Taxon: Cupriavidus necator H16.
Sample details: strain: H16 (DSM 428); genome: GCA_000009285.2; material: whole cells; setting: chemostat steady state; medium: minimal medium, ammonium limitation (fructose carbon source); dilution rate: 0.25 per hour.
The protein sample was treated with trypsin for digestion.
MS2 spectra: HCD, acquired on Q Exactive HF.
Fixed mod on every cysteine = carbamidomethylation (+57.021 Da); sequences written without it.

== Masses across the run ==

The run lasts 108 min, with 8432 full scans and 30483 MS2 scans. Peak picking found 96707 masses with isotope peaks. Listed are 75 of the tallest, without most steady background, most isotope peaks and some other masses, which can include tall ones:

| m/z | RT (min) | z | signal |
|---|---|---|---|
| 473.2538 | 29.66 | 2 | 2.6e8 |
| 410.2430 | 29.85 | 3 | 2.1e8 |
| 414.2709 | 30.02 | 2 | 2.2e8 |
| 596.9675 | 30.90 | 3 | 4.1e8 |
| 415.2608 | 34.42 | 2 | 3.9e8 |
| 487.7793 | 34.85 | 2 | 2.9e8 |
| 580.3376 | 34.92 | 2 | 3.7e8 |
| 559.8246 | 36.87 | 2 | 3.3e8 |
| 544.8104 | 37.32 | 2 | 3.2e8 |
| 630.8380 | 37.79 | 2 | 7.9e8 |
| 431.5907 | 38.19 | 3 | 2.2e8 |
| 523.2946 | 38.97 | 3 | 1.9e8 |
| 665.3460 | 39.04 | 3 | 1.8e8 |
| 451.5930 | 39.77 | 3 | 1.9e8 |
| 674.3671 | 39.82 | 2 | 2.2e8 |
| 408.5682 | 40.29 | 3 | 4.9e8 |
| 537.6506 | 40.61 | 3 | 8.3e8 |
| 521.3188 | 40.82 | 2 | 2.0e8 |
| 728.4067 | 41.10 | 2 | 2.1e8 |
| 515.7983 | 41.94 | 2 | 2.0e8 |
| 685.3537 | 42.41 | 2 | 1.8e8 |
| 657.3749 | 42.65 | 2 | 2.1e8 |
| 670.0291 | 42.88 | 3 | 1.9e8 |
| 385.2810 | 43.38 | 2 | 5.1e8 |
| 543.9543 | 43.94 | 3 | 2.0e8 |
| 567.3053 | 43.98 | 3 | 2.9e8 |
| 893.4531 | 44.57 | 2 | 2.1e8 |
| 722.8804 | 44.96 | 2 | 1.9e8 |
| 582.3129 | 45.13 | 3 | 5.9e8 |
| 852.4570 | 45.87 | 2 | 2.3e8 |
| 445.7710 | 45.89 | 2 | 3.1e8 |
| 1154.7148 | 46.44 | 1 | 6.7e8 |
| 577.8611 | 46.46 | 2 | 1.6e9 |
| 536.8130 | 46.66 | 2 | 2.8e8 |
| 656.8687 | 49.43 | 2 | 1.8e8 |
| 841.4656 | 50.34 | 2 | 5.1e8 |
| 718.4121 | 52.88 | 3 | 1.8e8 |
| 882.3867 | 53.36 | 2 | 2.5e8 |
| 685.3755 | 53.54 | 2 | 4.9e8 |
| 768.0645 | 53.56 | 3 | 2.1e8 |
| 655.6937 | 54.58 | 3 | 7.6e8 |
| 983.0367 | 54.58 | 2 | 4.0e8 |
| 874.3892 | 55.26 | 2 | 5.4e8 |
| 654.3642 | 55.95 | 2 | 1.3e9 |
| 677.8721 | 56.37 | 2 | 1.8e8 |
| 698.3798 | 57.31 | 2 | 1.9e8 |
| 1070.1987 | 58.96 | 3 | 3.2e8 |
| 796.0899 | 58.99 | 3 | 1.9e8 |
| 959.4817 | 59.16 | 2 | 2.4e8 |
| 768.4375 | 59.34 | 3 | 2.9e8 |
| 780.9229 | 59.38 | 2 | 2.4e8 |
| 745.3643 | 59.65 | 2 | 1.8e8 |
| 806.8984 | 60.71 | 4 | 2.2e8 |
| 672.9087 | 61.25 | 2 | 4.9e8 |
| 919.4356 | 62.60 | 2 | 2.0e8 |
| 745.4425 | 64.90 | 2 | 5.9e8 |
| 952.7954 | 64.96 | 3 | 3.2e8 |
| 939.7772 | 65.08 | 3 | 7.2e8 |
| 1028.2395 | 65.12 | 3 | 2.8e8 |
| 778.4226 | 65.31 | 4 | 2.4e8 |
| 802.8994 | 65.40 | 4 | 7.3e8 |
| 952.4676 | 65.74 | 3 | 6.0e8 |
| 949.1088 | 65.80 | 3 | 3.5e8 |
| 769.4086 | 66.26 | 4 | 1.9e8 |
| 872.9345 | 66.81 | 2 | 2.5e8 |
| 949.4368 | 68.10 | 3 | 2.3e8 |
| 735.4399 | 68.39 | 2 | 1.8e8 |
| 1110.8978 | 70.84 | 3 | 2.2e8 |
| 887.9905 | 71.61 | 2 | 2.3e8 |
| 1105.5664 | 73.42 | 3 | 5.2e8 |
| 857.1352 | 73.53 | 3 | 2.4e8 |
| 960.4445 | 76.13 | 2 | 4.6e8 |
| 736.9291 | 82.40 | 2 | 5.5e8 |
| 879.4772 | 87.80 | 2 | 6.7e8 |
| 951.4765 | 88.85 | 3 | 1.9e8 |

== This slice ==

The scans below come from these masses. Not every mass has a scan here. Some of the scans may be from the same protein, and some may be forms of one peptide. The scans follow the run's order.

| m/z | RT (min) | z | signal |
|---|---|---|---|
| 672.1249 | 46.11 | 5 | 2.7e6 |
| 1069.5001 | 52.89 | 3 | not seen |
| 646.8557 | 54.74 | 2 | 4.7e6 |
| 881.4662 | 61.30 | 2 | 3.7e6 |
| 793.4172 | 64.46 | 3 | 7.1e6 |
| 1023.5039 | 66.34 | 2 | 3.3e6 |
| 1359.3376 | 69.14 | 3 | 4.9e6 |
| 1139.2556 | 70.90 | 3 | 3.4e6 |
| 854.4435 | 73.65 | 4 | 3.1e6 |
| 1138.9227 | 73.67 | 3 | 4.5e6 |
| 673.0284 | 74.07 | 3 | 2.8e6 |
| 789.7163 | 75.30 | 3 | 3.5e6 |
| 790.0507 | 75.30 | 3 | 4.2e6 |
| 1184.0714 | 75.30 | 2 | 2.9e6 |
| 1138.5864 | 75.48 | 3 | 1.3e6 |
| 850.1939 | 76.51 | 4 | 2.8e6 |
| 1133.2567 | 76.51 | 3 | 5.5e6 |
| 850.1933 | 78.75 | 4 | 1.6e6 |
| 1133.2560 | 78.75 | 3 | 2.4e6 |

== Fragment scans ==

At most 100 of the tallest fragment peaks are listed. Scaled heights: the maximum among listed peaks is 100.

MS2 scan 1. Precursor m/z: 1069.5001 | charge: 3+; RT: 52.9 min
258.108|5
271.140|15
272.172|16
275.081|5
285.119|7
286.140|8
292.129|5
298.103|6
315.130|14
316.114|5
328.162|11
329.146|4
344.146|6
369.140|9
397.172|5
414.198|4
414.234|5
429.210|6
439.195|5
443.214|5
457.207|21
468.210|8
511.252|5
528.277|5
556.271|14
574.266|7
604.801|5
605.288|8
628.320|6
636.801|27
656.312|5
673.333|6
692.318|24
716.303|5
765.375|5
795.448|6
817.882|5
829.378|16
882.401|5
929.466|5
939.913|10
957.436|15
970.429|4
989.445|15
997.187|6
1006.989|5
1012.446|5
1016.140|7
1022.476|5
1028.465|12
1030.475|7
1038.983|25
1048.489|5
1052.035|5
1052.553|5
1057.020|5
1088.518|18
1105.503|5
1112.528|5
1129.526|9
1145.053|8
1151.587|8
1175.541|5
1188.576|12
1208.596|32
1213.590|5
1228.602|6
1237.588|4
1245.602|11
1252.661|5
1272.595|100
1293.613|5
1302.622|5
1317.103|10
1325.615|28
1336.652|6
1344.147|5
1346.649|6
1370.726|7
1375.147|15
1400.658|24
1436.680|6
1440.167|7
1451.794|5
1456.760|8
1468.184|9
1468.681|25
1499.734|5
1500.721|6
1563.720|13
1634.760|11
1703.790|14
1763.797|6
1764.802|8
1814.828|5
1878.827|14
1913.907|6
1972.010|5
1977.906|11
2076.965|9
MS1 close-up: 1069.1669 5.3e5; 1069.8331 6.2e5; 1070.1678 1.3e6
Annotated peaks:
- 271.140: b3
- 272.172: y2
- 275.081: internal CN
- 286.140: internal GEV
- 292.129: internal YQ
- 298.103: internal DEA-H2O
- 315.130: internal QGE
- 316.114: internal DEA
- 328.162: b4
- 344.146: internal VDE
- 414.198: internal QGEV
- 414.234: internal NSLV
- 429.210: a5
- 439.195: b5-H2O
- 443.214: internal VVDE
- 457.207: b5
- 528.277: a6
- 556.271: b6
- 604.801: y10-CH4SO^2
- 605.288: y4
- 628.320: y5-CH4SO
- 636.801: y10^2
- 692.318: y5
- 716.303: b7
- 765.375: y6-CH4SO
- 817.882: y13^2
- 829.378: y6
- 882.401: y14^2
- 939.913: y15^2
- 957.436: y7
- 989.445: y16^2
- 1006.989: y17-CH4SO^2
- 1012.446: b10-H2O
- 1028.465: y8
- 1038.983: y17^2
- 1088.518: y18^2
- 1129.526: b11
- 1145.053: y19^2
- 1175.541: y9
- 1188.576: y20^2
- 1208.596: y10-CH4SO
- 1228.602: b12
- 1245.602: y21^2
- 1272.595: y10
- 1293.613: y22-CH4SO^2
- 1317.103: y22-NH3^2
- 1325.615: y22^2
- 1336.652: y11-CH4SO
- 1375.147: y23^2
- 1400.658: y11
- 1468.184: y25^2
- 1468.681: y25^2 iso1
- 1563.720: y12
- 1634.760: y13
- 1763.797: y14
- 1764.802: y14 iso1
- 1814.828: y15-CH4SO
- 1878.827: y15
- 1977.906: y16
- 2076.965: y17
Candidates: {"AAQGEVCNSLVVVDEAYQPFAQHSWM(+15.99)PR selected as M+1": "99%"}

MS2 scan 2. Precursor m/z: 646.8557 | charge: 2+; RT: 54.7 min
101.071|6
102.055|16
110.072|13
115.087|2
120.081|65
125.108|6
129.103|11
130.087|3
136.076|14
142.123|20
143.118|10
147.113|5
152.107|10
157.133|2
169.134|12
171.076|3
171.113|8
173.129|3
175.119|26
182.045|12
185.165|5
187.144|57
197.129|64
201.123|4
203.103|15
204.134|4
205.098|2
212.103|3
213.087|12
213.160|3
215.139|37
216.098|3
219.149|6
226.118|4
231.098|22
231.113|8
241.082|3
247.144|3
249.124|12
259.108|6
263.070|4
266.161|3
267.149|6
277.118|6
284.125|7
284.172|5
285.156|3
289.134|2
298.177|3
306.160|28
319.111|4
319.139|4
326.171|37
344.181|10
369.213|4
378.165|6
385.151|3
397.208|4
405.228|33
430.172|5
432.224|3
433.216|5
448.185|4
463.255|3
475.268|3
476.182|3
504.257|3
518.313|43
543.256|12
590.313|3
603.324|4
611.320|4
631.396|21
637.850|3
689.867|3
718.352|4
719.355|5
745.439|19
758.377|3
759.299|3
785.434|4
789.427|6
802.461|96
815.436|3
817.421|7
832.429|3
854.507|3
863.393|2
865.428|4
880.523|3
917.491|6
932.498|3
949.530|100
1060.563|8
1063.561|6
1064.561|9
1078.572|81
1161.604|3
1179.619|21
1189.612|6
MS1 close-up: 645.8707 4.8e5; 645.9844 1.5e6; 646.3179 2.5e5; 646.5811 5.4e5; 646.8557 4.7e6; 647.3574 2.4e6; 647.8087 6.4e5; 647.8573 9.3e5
Annotated peaks:
- 102.055: immonium E
- 120.081: immonium F
- 175.119: y1
- 185.165: internal LV-CO
- 187.144: a2
- 197.129: b2-H2O
- 203.103: internal TE-CO
- 205.098: internal FG
- 213.087: internal TE-H2O
- 213.160: internal LV
- 215.139: b2
- 231.098: internal TE
- 249.124: internal EF-CO
- 259.108: internal EF-H2O
- 277.118: internal EF
- 285.156: internal GNL
- 289.134: y2-NH3
- 306.160: y2
- 319.139: internal FGN
- 326.171: b3-H2O
- 344.181: b3
- 378.165: internal TEF
- 405.228: y3
- 432.224: internal FGNL
- 448.185: internal EFGN
- 475.268: y8^2
- 518.313: y4
- 590.313: y10^2
- 631.396: y5
- 637.850: p-H2O^2
- 745.439: y6
- 758.377: b7-NH3
- 785.434: y7-NH3
- 802.461: y7
- 932.498: y8-NH3
- 949.530: y8
- 1060.563: y9-H2O
- 1078.572: y9
- 1161.604: y10-H2O
- 1179.619: y10
Candidates: {"LTEFGNLLVMR": "99%"}
Apparently also in the isolation window: DM(+15.99)GGVPDAIFVVDVGYHK (3+, m/z 645.65): y1 147.113, b2 263.070, y2 284.172, b5 476.182, y4 504.257, y5 603.324, y6 718.352, b8 759.299, y7 817.421, y9 1063.561

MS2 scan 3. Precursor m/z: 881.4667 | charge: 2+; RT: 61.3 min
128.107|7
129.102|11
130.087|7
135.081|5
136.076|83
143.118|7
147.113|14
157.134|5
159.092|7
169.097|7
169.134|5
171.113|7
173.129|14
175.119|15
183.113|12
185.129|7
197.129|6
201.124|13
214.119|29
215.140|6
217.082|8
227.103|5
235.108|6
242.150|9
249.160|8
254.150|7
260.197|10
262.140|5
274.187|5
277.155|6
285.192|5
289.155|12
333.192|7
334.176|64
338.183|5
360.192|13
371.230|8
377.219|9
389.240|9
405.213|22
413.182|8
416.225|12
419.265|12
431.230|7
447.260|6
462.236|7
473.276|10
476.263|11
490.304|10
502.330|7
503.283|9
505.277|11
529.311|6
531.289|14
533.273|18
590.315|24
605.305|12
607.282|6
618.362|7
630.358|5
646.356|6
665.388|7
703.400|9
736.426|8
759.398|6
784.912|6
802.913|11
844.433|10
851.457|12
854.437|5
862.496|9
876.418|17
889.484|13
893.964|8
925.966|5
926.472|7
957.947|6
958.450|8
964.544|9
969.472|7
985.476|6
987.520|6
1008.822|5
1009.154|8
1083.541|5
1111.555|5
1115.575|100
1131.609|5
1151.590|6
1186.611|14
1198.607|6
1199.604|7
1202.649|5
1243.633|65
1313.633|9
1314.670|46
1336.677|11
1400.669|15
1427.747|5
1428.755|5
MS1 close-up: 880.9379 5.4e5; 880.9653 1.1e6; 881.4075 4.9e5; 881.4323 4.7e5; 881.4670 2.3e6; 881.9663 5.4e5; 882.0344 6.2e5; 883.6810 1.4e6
Annotated peaks:
- 129.102: y1-H2O
- 130.087: y1-NH3
- 136.076: immonium Y
- 143.118: a2
- 147.113: y1
- 157.134: internal LA-CO
- 159.092: immonium W
- 169.097: internal AP
- 171.113: b2
- 173.129: internal LS-CO
- 183.113: internal LS-H2O
- 185.129: internal LA
- 201.124: internal LS
- 227.103: internal PE
- 242.150: internal QL
- 249.160: internal YL-CO
- 262.140: y2
- 277.155: internal YL
- 334.176: b3
- 405.213: internal GYLA
- 413.182: internal PEW
- 419.265: a4
- 447.260: b4
- 503.283: y4
- 590.315: y5
- 618.362: a7
- 646.356: b7
- 703.400: y6
- 854.437: b9-H2O
- 889.484: y7
- 1115.575: y9
- 1186.611: y10
- 1243.633: y11
- 1314.670: y12
- 1427.747: y13
- 1428.755: y13 iso1
Candidates: {"LGYLAGAPEWLSQLDK selected as M+1": "99%"}

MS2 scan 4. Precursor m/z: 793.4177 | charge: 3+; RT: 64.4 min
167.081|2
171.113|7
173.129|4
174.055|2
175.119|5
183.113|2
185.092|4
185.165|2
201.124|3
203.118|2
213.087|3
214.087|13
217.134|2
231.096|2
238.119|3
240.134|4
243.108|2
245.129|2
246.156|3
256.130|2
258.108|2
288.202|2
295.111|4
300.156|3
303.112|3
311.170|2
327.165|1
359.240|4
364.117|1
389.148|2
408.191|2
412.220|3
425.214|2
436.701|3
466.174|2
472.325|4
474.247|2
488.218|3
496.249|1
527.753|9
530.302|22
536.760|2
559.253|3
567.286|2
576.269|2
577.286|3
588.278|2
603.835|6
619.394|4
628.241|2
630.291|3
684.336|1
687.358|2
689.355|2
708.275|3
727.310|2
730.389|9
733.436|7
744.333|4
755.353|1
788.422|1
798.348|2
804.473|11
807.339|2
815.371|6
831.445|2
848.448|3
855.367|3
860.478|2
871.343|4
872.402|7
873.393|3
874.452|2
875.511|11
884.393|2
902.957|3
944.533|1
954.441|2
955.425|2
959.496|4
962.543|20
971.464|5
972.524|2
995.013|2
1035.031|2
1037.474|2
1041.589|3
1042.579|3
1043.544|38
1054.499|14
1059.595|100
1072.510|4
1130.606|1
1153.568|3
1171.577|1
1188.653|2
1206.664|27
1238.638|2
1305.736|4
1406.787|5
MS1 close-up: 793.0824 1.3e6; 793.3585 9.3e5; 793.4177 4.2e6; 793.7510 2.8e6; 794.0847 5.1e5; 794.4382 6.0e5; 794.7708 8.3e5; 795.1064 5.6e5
Annotated peaks:
- 167.081: internal PS-H2O
- 171.113: b2
- 173.129: internal VT-CO
- 175.119: y1
- 183.113: internal VT-H2O
- 185.092: internal PS
- 201.124: internal VT
- 217.134: internal FP-CO
- 238.119: internal PSA-H2O
- 243.108: internal NAG
- 245.129: internal FP
- 246.156: y2
- 256.130: internal PSA
- 258.108: internal AEG
- 300.156: b3
- 327.165: internal PSAA
- 359.240: y3
- 389.148: internal AEGM
- 472.325: y4
- 488.218: b5
- 530.302: y10^2
- 559.253: b6
- 588.278: internal PSAANF
- 603.835: y11^2
- 619.394: y5
- 630.291: b7
- 727.310: b8-NH3
- 733.436: y6
- 744.333: b8
- 798.348: b9-NH3
- 804.473: y7
- 815.371: b9
- 855.367: b10-NH3
- 872.402: b10
- 875.511: y8
- 944.533: y9-H2O
- 954.441: b11-NH3
- 962.543: y9
- 971.464: b11
- 1041.589: y10-H2O
- 1054.499: b12-H2O
- 1059.595: y10
- 1072.510: b12
- 1153.568: b13-H2O
- 1171.577: b13
- 1188.653: y11-H2O
- 1206.664: y11
- 1305.736: y12
- 1406.787: y13
Candidates: {"VAEGMAANAGVTVFPSAANFLLAR selected as M+1": "99%"}

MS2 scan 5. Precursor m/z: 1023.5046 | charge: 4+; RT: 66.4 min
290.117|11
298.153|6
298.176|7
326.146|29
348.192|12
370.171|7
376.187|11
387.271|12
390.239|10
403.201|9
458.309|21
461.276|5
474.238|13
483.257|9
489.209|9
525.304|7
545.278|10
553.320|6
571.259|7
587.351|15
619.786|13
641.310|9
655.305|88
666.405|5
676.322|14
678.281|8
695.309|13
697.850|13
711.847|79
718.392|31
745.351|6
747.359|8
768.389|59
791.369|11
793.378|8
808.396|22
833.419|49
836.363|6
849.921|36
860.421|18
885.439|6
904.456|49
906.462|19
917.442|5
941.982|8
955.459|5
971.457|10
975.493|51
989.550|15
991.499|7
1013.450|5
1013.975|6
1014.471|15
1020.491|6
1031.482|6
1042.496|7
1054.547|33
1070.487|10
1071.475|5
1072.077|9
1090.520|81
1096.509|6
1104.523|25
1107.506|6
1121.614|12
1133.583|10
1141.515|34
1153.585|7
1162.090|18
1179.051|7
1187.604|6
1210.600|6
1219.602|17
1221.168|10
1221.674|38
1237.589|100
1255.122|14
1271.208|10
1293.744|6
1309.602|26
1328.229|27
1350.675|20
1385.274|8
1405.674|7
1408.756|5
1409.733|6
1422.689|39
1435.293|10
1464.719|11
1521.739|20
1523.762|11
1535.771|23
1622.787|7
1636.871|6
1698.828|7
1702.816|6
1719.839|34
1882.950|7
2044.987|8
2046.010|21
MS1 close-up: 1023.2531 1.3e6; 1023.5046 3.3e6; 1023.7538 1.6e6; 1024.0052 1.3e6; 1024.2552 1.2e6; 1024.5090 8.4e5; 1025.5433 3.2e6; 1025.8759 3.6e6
Annotated peaks:
- 290.117: b3
- 326.146: internal PNN
- 348.192: internal YLA
- 370.171: internal NPTG
- 376.187: internal LFD
- 387.271: y3
- 390.239: internal IIY
- 403.201: b4
- 458.309: y4
- 461.276: internal AIIY
- 474.238: b5
- 483.257: internal PTGNL
- 489.209: internal YPNN
- 545.278: b6
- 571.259: b11^2
- 587.351: y5
- 619.786: b12^2
- 655.305: b13^2
- 676.322: b7
- 711.847: b14^2
- 718.392: y6
- 747.359: b8
- 768.389: b15^2
- 833.419: y7
- 849.921: b16^2
- 860.421: y16^2
- 904.456: y8
- 906.462: b17^2
- 917.442: y17^2
- 941.982: b18^2
- 975.493: y9
- 1013.450: b10
- 1014.471: y19-NH3^2
- 1090.520: y10
- 1104.523: y20^2
- 1141.515: b11
- 1237.589: y11
- 1309.602: b13
- 1350.675: y12
- 1422.689: b14
- 1464.719: y13
- 1521.739: y14
- 1535.771: b15
- 1622.787: y15
- 1698.828: b16
- 1702.816: y16-NH3
- 1719.839: y16
- 1882.950: b18
- 2044.987: y19
- 2046.010: b19
Candidates: {"AAM(+15.99)LAAMAEHQPAIIYLAYPNNPTGNLFDAADMEAIVR selected as M+1": "99%"}

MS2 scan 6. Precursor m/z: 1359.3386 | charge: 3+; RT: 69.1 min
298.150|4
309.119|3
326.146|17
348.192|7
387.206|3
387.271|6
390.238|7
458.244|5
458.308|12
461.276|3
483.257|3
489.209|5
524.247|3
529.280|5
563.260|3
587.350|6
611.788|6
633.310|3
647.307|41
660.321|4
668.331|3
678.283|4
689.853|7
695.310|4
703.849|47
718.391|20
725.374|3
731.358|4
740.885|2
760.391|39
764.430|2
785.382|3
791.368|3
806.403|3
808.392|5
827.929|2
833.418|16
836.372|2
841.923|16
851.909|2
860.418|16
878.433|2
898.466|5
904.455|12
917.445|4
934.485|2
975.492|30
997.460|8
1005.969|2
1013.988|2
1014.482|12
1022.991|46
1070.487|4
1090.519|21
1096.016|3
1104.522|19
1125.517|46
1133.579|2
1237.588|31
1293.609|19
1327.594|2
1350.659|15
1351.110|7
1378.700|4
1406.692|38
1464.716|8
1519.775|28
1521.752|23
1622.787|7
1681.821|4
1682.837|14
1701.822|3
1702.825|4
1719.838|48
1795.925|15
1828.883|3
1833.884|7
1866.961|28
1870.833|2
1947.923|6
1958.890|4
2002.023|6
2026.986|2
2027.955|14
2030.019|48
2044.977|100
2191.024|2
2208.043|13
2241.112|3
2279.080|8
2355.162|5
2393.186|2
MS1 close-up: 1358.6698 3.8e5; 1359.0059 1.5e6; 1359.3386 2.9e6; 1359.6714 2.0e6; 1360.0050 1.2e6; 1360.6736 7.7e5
Annotated peaks:
- 326.146: internal PNN
- 348.192: internal YLA
- 387.206: b4
- 387.271: y3
- 390.238: internal IIY
- 458.244: b5
- 458.308: y4
- 461.276: internal AIIY
- 483.257: internal PTGNL
- 489.209: internal YPNN
- 524.247: internal PNNPT
- 529.280: b6
- 563.260: b11^2
- 587.350: y5
- 611.788: b12^2
- 647.307: b13^2
- 660.321: b7
- 703.849: b14^2
- 718.391: y6
- 731.358: b8
- 760.391: b15^2
- 833.418: y7
- 841.923: b16^2
- 851.909: y16-NH3^2
- 898.466: b17^2
- 904.455: y8
- 917.445: y17^2
- 975.492: y9
- 997.460: b10
- 1013.988: y19-H2O^2
- 1014.482: y19-NH3^2
- 1022.991: y19^2
- 1090.519: y10
- 1096.016: y20-NH3^2
- 1104.522: y20^2
- 1125.517: b11
- 1237.588: y11
- 1293.609: b13
- 1378.700: a14
- 1406.692: b14
- 1464.716: y13
- 1519.775: b15
- 1622.787: y15
- 1682.837: b16
- 1701.822: y16-H2O
- 1702.825: y16-H2O iso1
- 1719.838: y16
- 1795.925: b17
- 1833.884: y17
- 1866.961: b18
- 1947.923: y18
- 2002.023: a19
- 2027.955: y19-NH3
- 2030.019: b19
- 2044.977: y19
- 2191.024: y20-NH3
- 2208.043: y20
- 2241.112: b21
- 2279.080: y21
- 2355.162: b22
Candidates: {"AAMLAAMAEHQPAIIYLAYPNNPTGNLFDAADMEAIVR selected as M+2": "99%"}

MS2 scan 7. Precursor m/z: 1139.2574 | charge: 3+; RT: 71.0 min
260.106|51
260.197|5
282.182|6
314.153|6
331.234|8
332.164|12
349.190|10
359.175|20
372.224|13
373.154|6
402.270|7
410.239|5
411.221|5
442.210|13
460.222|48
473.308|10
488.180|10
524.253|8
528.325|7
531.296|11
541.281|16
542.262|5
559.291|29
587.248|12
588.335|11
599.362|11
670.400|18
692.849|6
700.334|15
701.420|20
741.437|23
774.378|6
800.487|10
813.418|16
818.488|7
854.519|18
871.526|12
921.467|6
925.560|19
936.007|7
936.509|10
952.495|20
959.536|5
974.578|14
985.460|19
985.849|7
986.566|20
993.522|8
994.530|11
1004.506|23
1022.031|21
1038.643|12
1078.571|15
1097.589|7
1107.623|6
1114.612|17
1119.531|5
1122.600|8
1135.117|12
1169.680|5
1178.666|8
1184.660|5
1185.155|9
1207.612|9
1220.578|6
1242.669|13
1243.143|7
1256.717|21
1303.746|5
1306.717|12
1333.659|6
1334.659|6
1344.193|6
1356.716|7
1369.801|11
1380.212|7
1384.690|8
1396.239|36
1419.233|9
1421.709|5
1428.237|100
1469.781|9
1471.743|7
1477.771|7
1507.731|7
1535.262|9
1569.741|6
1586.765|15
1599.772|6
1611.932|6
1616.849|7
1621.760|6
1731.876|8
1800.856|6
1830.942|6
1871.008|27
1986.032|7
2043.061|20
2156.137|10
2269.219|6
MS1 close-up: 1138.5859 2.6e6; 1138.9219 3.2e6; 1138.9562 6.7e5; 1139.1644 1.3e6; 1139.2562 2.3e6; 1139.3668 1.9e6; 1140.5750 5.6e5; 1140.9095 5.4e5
Annotated peaks:
- 260.106: internal MQ
- 314.153: b3-H2O
- 332.164: b3
- 359.175: internal VMQ
- 372.224: y4
- 373.154: internal PAGM(+15.99)
- 442.210: b4-H2O
- 460.222: b4
- 488.180: internal PAGM(+15.99)D
- 528.325: y5
- 531.296: a5
- 541.281: b5-H2O
- 542.262: b5-NH3
- 559.291: b5
- 587.248: internal PAGM(+15.99)DV
- 599.362: y6
- 670.400: y7
- 741.437: y8
- 854.519: y9
- 925.560: y10
- 936.007: y19^2
- 936.509: y19^2 iso1
- 993.522: y20^2
- 1022.031: y21^2
- 1038.643: y11
- 1078.571: y22^2
- 1135.117: y23^2
- 1169.680: y12
- 1184.660: y24^2
- 1185.155: y24^2 iso1
- 1256.717: y13
- 1344.193: y27^2
- 1369.801: y14
- 1396.239: y29-CH4SO^2
- 1419.233: y29-H2O^2
- 1428.237: y29^2
- 1477.771: y30^2
- 1611.932: y16
- 1871.008: y19
- 1986.032: y20
- 2043.061: y21
- 2156.137: y22
- 2269.219: y23
Candidates: {"TVMQVPAGM(+15.99)DVLLGN(+0.98)GSDEIISMLALAAARPGAK selected as M+2": "90%"}

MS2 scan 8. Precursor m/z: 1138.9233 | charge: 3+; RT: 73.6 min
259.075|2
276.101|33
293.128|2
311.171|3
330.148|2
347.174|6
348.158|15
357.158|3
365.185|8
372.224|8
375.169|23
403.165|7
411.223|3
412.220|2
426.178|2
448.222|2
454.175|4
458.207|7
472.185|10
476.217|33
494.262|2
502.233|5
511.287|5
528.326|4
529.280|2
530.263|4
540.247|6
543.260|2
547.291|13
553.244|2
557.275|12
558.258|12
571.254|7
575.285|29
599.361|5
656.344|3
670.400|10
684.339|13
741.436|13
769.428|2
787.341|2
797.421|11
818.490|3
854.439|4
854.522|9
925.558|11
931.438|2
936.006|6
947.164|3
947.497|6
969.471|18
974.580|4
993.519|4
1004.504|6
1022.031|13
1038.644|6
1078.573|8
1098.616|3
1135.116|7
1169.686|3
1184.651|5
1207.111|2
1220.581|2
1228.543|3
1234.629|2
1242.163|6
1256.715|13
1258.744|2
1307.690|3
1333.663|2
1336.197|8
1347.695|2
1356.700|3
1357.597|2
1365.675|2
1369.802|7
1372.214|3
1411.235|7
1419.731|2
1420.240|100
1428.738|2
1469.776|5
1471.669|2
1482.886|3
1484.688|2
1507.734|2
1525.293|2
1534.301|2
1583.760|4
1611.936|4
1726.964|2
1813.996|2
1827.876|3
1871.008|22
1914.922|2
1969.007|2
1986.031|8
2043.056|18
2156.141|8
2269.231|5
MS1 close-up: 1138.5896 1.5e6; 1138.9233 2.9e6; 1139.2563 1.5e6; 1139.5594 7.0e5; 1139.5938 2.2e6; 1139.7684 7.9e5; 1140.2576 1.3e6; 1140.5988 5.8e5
Annotated peaks:
- 372.224: y4
- 528.326: y5
- 543.260: b5-H2O
- 599.361: y6
- 670.400: y7
- 741.436: y8
- 854.522: y9
- 925.558: y10
- 936.006: y19^2
- 1038.644: y11
- 1169.686: y12
- 1256.715: y13
- 1369.802: y14
- 1482.886: y15
- 1583.760: b16-H2O
- 1611.936: y16
- 1726.964: y17
- 1813.996: y18
- 1871.008: y19
Candidates: {"SVM(+15.99)QVPAGM(+15.99)DVLLGNGSDEIISMLALAAARPGAK": "90%"}

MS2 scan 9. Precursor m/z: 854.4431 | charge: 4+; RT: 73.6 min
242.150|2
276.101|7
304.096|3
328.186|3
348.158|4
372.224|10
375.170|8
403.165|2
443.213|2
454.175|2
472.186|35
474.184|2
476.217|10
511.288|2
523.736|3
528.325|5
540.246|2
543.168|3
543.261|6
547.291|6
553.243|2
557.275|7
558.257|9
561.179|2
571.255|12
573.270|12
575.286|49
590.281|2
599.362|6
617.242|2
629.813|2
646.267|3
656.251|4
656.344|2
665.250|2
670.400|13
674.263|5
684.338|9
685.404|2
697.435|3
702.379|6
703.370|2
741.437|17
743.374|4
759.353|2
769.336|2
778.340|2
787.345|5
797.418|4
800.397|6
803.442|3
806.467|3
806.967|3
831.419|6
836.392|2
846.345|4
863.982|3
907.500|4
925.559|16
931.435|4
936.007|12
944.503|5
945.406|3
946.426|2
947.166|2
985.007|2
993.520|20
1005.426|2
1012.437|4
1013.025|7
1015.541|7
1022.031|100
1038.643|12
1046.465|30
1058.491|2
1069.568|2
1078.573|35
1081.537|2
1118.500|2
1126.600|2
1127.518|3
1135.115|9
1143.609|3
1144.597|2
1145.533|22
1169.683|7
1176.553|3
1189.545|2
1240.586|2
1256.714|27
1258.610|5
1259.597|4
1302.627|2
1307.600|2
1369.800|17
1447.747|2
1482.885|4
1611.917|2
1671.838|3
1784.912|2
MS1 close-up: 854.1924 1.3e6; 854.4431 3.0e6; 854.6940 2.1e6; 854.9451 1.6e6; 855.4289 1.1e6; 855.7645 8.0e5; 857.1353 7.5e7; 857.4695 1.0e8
Same neutral mass as scan 8, at another charge and at about the same time. Shared peaks include that scan's y10, y11, y12, y13, y14, y15, y16 and y19^2.
Annotated peaks:
- 276.101: internal AGM(+15.99)
- 328.186: internal DVL
- 372.224: y4
- 375.170: internal VM(+15.99)Q
- 528.325: y5
- 543.261: b5-H2O
- 599.362: y6
- 670.400: y7
- 685.404: y14^2
- 741.437: y8
- 806.467: y16^2
- 806.967: y16^2 iso1
- 863.982: y17^2
- 907.500: y18^2
- 925.559: y10
- 936.007: y19^2
- 1013.025: y21-NH3^2
- 1038.643: y11
- 1069.568: y22-NH3^2
- 1169.683: y12
- 1256.714: y13
- 1369.800: y14
- 1482.885: y15
- 1611.917: y16
Candidates: {"SVM(+15.99)QVPAGM(+15.99)DVLLGNGSDEIISMLALAAARPGAK": "90%"}

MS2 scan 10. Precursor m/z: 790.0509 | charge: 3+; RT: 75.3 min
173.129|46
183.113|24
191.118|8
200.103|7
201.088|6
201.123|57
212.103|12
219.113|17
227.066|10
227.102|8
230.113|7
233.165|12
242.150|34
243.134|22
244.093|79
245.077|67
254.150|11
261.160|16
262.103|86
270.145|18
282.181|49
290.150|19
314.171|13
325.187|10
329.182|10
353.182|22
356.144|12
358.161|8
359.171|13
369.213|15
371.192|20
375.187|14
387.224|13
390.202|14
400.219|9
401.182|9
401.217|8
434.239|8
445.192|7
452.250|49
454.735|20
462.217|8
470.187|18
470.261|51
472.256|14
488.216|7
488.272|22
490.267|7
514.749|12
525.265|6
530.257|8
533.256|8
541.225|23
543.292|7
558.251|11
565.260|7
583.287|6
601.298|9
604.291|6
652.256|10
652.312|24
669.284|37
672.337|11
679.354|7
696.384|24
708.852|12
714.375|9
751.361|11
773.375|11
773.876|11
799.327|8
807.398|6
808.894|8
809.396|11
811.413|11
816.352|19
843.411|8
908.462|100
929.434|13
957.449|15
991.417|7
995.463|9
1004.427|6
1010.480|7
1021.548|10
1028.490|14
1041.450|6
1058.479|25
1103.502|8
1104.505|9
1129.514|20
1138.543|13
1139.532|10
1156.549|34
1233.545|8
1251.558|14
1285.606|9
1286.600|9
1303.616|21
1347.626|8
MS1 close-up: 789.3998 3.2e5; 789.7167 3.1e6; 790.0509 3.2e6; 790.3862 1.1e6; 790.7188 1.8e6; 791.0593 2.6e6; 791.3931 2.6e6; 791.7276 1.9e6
Annotated peaks:
- 173.129: a2
- 183.113: b2-H2O
- 191.118: internal AF-CO
- 200.103: internal AQ
- 201.088: internal EA
- 201.123: b2
- 212.103: internal AAS-H2O
- 219.113: internal AF
- 227.102: internal PE
- 230.113: internal AAS
- 233.165: internal FL-CO
- 242.150: internal LQ
- 243.134: internal LE
- 244.093: y2-H2O
- 245.077: y2-NH3
- 261.160: internal FL
- 262.103: y2
- 282.181: b3-H2O
- 290.150: internal AFA
- 314.171: internal LEA
- 329.182: internal SLQ
- 356.144: internal PEE
- 358.161: y3-NH3
- 369.213: b4-H2O
- 375.187: y3
- 387.224: b4
- 390.202: internal FLE
- 400.219: internal ASLQ
- 445.192: y4-NH3
- 462.217: y4
- 470.187: internal PEEN
- 470.261: b5-H2O
- 488.272: b5
- 533.256: y5
- 541.225: internal PEENA
- 604.291: y6
- 669.284: internal PEENAQ
- 751.361: y7
- 843.411: b8
- 957.449: b9
- 1010.480: b10-H2O
- 1028.490: b10
- 1138.543: b11-H2O
- 1156.549: b11
- 1285.606: b12-H2O
- 1286.600: b12-NH3
- 1303.616: b12
Candidates: {"VTVSTPEENAQFLEAFAASLQD selected as M+1": "99%"}

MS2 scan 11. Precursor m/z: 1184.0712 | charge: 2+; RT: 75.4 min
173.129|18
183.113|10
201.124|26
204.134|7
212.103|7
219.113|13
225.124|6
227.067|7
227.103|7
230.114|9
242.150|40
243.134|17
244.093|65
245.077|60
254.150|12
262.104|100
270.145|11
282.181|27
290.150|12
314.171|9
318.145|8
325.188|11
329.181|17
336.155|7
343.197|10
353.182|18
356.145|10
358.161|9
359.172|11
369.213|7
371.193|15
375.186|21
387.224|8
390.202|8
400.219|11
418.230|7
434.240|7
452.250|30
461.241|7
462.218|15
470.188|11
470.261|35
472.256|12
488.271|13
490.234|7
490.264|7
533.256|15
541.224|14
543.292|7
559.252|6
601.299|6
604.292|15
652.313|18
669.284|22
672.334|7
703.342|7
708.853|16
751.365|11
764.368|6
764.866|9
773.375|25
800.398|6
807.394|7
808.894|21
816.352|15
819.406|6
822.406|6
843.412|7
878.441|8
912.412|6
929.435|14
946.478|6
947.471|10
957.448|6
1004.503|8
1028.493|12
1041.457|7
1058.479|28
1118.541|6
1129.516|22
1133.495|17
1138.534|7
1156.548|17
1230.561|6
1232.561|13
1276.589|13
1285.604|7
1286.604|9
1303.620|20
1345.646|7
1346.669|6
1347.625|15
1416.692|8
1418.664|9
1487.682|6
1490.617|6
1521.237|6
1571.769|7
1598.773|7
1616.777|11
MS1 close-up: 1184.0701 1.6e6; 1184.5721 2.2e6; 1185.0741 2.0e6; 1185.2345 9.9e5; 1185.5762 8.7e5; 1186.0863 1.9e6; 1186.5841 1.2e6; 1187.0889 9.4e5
Annotated peaks:
- 173.129: a2
- 183.113: b2-H2O
- 201.124: b2
- 212.103: internal AAS-H2O
- 219.113: internal AF
- 225.124: internal LE-H2O
- 227.103: internal PE
- 230.114: internal AAS
- 242.150: internal LQ
- 243.134: internal LE
- 244.093: y2-H2O
- 245.077: y2-NH3
- 262.104: y2
- 282.181: b3-H2O
- 290.150: internal AFA
- 314.171: internal LEA
- 329.181: internal SLQ
- 343.197: internal AASL
- 356.145: internal PEE
- 358.161: y3-NH3
- 369.213: b4-H2O
- 375.186: y3
- 387.224: b4
- 390.202: internal FLE
- 400.219: internal ASLQ
- 461.241: internal FLEA
- 462.218: y4
- 470.188: internal PEEN
- 470.261: b5-H2O
- 488.271: b5
- 533.256: y5
- 541.224: internal PEENA
- 604.292: y6
- 669.284: internal PEENAQ
- 751.365: y7
- 822.406: y8
- 843.412: b8
- 957.448: b9
- 1028.493: b10
- 1138.534: b11-H2O
- 1156.548: b11
- 1285.604: b12-H2O
- 1286.604: b12-NH3
- 1303.620: b12
- 1416.692: b13
- 1598.773: b15-H2O
- 1616.777: b15
Candidates: {"VTVSTPEENAQFLEAFAASLQD": "99%"}

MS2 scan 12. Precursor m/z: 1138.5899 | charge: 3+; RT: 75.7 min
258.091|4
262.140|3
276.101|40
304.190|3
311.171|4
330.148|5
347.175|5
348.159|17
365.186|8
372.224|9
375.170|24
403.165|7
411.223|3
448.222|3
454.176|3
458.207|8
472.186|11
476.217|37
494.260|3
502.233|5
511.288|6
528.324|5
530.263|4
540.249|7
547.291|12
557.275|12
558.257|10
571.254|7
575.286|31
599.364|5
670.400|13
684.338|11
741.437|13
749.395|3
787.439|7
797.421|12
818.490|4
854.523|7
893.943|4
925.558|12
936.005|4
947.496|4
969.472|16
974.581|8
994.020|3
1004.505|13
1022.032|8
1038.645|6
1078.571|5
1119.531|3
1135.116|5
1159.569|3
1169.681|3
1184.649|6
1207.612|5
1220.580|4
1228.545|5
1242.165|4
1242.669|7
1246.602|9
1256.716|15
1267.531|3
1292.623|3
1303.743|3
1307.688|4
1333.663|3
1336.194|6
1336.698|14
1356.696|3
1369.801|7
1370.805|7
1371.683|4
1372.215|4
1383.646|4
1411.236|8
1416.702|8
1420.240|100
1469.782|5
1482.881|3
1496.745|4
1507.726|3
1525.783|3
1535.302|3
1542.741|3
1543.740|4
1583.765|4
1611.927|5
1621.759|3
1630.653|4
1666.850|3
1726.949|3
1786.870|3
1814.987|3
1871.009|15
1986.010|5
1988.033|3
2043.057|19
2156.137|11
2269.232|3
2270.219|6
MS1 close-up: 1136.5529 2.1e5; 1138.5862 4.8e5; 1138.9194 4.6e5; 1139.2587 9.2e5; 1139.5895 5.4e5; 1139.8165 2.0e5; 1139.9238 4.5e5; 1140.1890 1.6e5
Annotated peaks:
- 276.101: internal M(+15.99)Q
- 330.148: b3-H2O
- 348.159: b3
- 372.224: y4
- 375.170: internal VM(+15.99)Q
- 403.165: internal GMDV
- 448.222: a4
- 458.207: b4-H2O
- 472.186: internal PAGMD
- 476.217: b4
- 511.288: b5-CH4SO
- 528.324: y5
- 547.291: a5
- 557.275: b5-H2O
- 558.257: b5-NH3
- 571.254: internal PAGMDV
- 575.286: b5
- 599.364: y6
- 670.400: y7
- 741.437: y8
- 854.523: y9
- 925.558: y10
- 936.005: y19^2
- 1022.032: y21^2
- 1038.645: y11
- 1078.571: y22^2
- 1135.116: y23^2
- 1169.681: y12
- 1184.649: y24^2
- 1242.165: y25^2
- 1242.669: y25^2 iso1
- 1256.716: y13
- 1307.688: y26^2
- 1336.194: y27^2
- 1336.698: y27^2 iso1
- 1369.801: y14
- 1370.805: y14 iso1
- 1411.236: y29-H2O^2
- 1420.240: y29^2
- 1469.782: y30^2
- 1482.881: y15
- 1543.740: b15
- 1611.927: y16
- 1726.949: y17
- 1871.009: y19
- 2043.057: y21
- 2156.137: y22
- 2269.232: y23
- 2270.219: y23 iso1
Candidates: {"TVM(+15.99)QVPAGMDVLLGN(+0.98)GSDEIISMLALAAARPGAK": "98%"}

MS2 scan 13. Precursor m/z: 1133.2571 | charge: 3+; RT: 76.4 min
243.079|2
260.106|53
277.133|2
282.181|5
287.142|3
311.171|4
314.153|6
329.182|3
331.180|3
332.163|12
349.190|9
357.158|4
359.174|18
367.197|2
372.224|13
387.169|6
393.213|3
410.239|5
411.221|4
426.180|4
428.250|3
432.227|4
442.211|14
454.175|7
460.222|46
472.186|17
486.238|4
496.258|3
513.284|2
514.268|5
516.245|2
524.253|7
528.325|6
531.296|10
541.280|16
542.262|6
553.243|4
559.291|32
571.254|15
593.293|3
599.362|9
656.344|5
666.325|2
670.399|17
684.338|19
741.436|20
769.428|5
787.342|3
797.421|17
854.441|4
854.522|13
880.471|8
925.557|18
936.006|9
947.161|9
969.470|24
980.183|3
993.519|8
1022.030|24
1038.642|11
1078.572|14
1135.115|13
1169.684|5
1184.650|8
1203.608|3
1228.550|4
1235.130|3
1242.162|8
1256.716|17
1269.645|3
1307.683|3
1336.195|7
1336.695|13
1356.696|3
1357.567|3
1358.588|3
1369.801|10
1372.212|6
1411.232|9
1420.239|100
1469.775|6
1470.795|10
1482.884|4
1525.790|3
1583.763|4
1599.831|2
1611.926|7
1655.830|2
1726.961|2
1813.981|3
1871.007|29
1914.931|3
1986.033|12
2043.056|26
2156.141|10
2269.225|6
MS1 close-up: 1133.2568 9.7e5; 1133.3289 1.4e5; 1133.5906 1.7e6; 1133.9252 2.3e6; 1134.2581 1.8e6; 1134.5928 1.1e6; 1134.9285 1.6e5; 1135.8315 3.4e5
Against scan 12, this peptide measures about 16.00 Da lighter. Recurring here: scan 12's y23, y23^2, y24^2, y25^2, y26^2, y27^2, y29^2 and y30^2. Moved by the same mass: scan 12's b3 to 332.163, b4 to 460.222, b5 to 559.291.
Annotated peaks:
- 260.106: internal MQ
- 314.153: b3-H2O
- 332.163: b3
- 357.158: internal PAGM
- 359.174: internal VMQ
- 372.224: y4
- 432.227: a4
- 442.211: b4-H2O
- 460.222: b4
- 472.186: internal PAGMD
- 528.325: y5
- 531.296: a5
- 541.280: b5-H2O
- 542.262: b5-NH3
- 559.291: b5
- 571.254: internal PAGMDV
- 599.362: y6
- 656.344: b6
- 670.399: y7
- 741.436: y8
- 854.522: y9
- 925.557: y10
- 936.006: y19^2
- 993.519: y20^2
- 1022.030: y21^2
- 1038.642: y11
- 1078.572: y22^2
- 1135.115: y23^2
- 1169.684: y12
- 1184.650: y24^2
- 1242.162: y25^2
- 1256.716: y13
- 1307.683: y26^2
- 1336.195: y27^2
- 1336.695: y27^2 iso1
- 1369.801: y14
- 1411.232: y29-H2O^2
- 1420.239: y29^2
- 1469.775: y30^2
- 1482.884: y15
- 1611.926: y16
- 1726.961: y17
- 1813.981: y18
- 1871.007: y19
- 1986.033: y20
- 2043.056: y21
- 2156.141: y22
- 2269.225: y23
Candidates: {"TVMQVPAGMDVLLGN(+0.98)GSDEIISMLALAAARPGAK": "99%"}

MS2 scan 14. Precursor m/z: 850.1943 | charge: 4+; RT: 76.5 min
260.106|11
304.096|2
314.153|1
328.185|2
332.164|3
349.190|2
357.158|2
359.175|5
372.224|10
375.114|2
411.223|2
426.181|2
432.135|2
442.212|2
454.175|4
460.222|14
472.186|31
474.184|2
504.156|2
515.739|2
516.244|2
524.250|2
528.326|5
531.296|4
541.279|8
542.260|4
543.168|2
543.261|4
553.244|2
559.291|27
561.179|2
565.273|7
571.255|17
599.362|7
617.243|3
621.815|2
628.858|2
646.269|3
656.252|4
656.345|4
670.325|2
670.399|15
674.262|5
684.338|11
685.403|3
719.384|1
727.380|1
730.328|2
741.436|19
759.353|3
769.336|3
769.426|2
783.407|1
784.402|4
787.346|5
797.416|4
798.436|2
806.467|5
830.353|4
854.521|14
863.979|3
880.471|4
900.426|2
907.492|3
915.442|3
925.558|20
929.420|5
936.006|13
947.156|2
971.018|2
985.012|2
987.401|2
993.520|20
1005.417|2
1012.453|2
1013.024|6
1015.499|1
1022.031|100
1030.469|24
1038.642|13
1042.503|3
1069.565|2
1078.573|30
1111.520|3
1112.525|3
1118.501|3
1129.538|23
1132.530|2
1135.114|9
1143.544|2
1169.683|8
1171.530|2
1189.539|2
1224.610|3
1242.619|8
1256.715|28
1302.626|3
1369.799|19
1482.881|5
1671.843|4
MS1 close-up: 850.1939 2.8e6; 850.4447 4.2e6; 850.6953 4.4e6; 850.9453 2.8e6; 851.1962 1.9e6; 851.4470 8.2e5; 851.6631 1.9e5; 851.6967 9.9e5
The same neutral mass as scan 13, in a different charge state and at about the same time. Shared peaks include scan 13's y13, y14, y15, y19^2, y20^2, y21^2, y22^2 and y23^2.
Annotated peaks:
- 260.106: internal MQ
- 304.096: internal GMD
- 314.153: b3-H2O
- 328.185: internal DVL
- 332.164: b3
- 357.158: internal PAGM
- 359.175: internal VMQ
- 372.224: y4
- 375.114: internal N(+0.98)GSD
- 442.212: b4-H2O
- 460.222: b4
- 472.186: internal PAGMD
- 528.326: y5
- 531.296: a5
- 541.279: b5-H2O
- 542.260: b5-NH3
- 559.291: b5
- 571.255: internal PAGMDV
- 599.362: y6
- 628.858: y13^2
- 656.345: b6
- 670.399: y7
- 685.403: y14^2
- 719.384: y22^3
- 727.380: b7
- 741.436: y8
- 784.402: b8
- 806.467: y16^2
- 854.521: y9
- 863.979: y17^2
- 907.492: y18^2
- 915.442: b9
- 925.558: y10
- 936.006: y19^2
- 947.156: y29^3
- 985.012: y20-NH3^2
- 993.520: y20^2
- 1012.453: b10-H2O
- 1013.024: y21-H2O^2
- 1022.031: y21^2
- 1030.469: b10
- 1038.642: y11
- 1069.565: y22-H2O^2
- 1078.573: y22^2
- 1111.520: b11-H2O
- 1112.525: b11-H2O iso1
- 1129.538: b11
- 1135.114: y23^2
- 1169.683: y12
- 1224.610: b12-H2O
- 1242.619: b12
- 1256.715: y13
- 1369.799: y14
- 1482.881: y15
Candidates: {"TVMQVPAGMDVLLGN(+0.98)GSDEIISMLALAAARPGAK": "99%"}

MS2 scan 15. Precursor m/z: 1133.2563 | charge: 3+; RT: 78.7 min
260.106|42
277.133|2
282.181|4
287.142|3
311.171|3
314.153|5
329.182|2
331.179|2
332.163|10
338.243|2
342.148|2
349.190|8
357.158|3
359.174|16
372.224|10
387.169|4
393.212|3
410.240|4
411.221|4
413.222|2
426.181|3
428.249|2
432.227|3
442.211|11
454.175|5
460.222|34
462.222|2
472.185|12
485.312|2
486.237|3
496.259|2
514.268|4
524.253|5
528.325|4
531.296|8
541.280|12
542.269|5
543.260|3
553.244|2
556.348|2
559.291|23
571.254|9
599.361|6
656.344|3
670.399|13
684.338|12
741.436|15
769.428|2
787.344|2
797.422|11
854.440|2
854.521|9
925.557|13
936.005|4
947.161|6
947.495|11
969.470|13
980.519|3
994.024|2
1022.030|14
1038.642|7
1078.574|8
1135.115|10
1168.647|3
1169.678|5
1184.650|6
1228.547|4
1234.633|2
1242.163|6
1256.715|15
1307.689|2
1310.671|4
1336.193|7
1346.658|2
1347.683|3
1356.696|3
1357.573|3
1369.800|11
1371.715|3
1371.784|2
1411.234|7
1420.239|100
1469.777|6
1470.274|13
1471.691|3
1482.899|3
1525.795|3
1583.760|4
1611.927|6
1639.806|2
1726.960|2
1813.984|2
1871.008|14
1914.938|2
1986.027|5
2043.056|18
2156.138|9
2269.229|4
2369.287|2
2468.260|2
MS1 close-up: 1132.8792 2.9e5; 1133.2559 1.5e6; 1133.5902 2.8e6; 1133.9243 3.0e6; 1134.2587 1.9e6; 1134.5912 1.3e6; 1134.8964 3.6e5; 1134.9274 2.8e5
Same neutral mass as scan 14, in a different charge state, but 2 min later. Recurring here: that scan's y11, y12, y13, y14, y19^2, y21^2, y22^2 and y23^2.
Annotated peaks:
- 260.106: internal MQ
- 314.153: b3-H2O
- 332.163: b3
- 357.158: internal PAGM
- 359.174: internal VMQ
- 372.224: y4
- 432.227: a4
- 442.211: b4-H2O
- 460.222: b4
- 472.185: internal PAGMD
- 528.325: y5
- 531.296: a5
- 541.280: b5-H2O
- 542.269: b5-NH3
- 559.291: b5
- 571.254: internal PAGMDV
- 599.361: y6
- 656.344: b6
- 670.399: y7
- 741.436: y8
- 854.521: y9
- 925.557: y10
- 936.005: y19^2
- 1022.030: y21^2
- 1038.642: y11
- 1078.574: y22^2
- 1135.115: y23^2
- 1169.678: y12
- 1184.650: y24^2
- 1242.163: y25^2
- 1256.715: y13
- 1307.689: y26^2
- 1336.193: y27^2
- 1369.800: y14
- 1371.715: y28^2
- 1411.234: y29-H2O^2
- 1420.239: y29^2
- 1469.777: y30^2
- 1470.274: y30^2 iso1
- 1611.927: y16
- 1726.960: y17
- 1813.984: y18
- 1871.008: y19
- 1986.027: y20
- 2043.056: y21
- 2156.138: y22
- 2269.229: y23
Candidates: {"TVMQVPAGMDVLLGN(+0.98)GSDEIISMLALAAARPGAK": "99%"}

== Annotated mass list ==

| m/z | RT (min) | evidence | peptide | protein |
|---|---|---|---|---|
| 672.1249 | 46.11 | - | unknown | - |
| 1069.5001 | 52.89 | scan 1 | AAQGEVCNSLVVVDEAYQPFAQHSWM(+15.99)PR selected as M+1 | hisC |
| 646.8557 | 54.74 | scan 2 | LTEFGNLLVMR | hisC |
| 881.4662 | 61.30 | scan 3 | LGYLAGAPEWLSQLDK selected as M+1 | hisC |
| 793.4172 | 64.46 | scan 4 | VAEGMAANAGVTVFPSAANFLLAR selected as M+1 | hisC |
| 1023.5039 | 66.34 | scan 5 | AAM(+15.99)LAAMAEHQPAIIYLAYPNNPTGNLFDAADMEAIVR selected as M+1 | hisC |
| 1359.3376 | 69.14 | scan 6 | AAMLAAMAEHQPAIIYLAYPNNPTGNLFDAADMEAIVR selected as M+2 | hisC |
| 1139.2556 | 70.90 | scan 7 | TVMQVPAGM(+15.99)DVLLGN(+0.98)GSDEIISMLALAAARPGAK selected as M+2 | hisC |
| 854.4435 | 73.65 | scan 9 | SVM(+15.99)QVPAGM(+15.99)DVLLGNGSDEIISMLALAAARPGAK | a variant or close relative of hisC |
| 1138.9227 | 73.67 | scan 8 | SVM(+15.99)QVPAGM(+15.99)DVLLGNGSDEIISMLALAAARPGAK | a variant or close relative of hisC |
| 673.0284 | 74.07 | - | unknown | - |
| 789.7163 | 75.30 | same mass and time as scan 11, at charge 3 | VTVSTPEENAQFLEAFAASLQD | hisC |
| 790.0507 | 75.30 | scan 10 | VTVSTPEENAQFLEAFAASLQD selected as M+1 | hisC |
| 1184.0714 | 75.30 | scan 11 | VTVSTPEENAQFLEAFAASLQD | hisC |
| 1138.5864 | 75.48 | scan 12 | TVM(+15.99)QVPAGMDVLLGN(+0.98)GSDEIISMLALAAARPGAK | hisC |
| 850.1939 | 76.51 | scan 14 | TVMQVPAGMDVLLGN(+0.98)GSDEIISMLALAAARPGAK | hisC |
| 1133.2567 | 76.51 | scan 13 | TVMQVPAGMDVLLGN(+0.98)GSDEIISMLALAAARPGAK | hisC |
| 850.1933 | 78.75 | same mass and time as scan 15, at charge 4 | TVMQVPAGMDVLLGN(+0.98)GSDEIISMLALAAARPGAK | hisC |
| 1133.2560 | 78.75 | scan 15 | TVMQVPAGMDVLLGN(+0.98)GSDEIISMLALAAARPGAK | hisC |

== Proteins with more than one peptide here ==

- Scans 1, 2, 3, 4, 5, 6, 7, 8, 9, 10, 11, 12, 13, 14 and 15: 8 peptides of Histidinol-phosphate aminotransferase (hisC, Q0K688) or of its close relatives.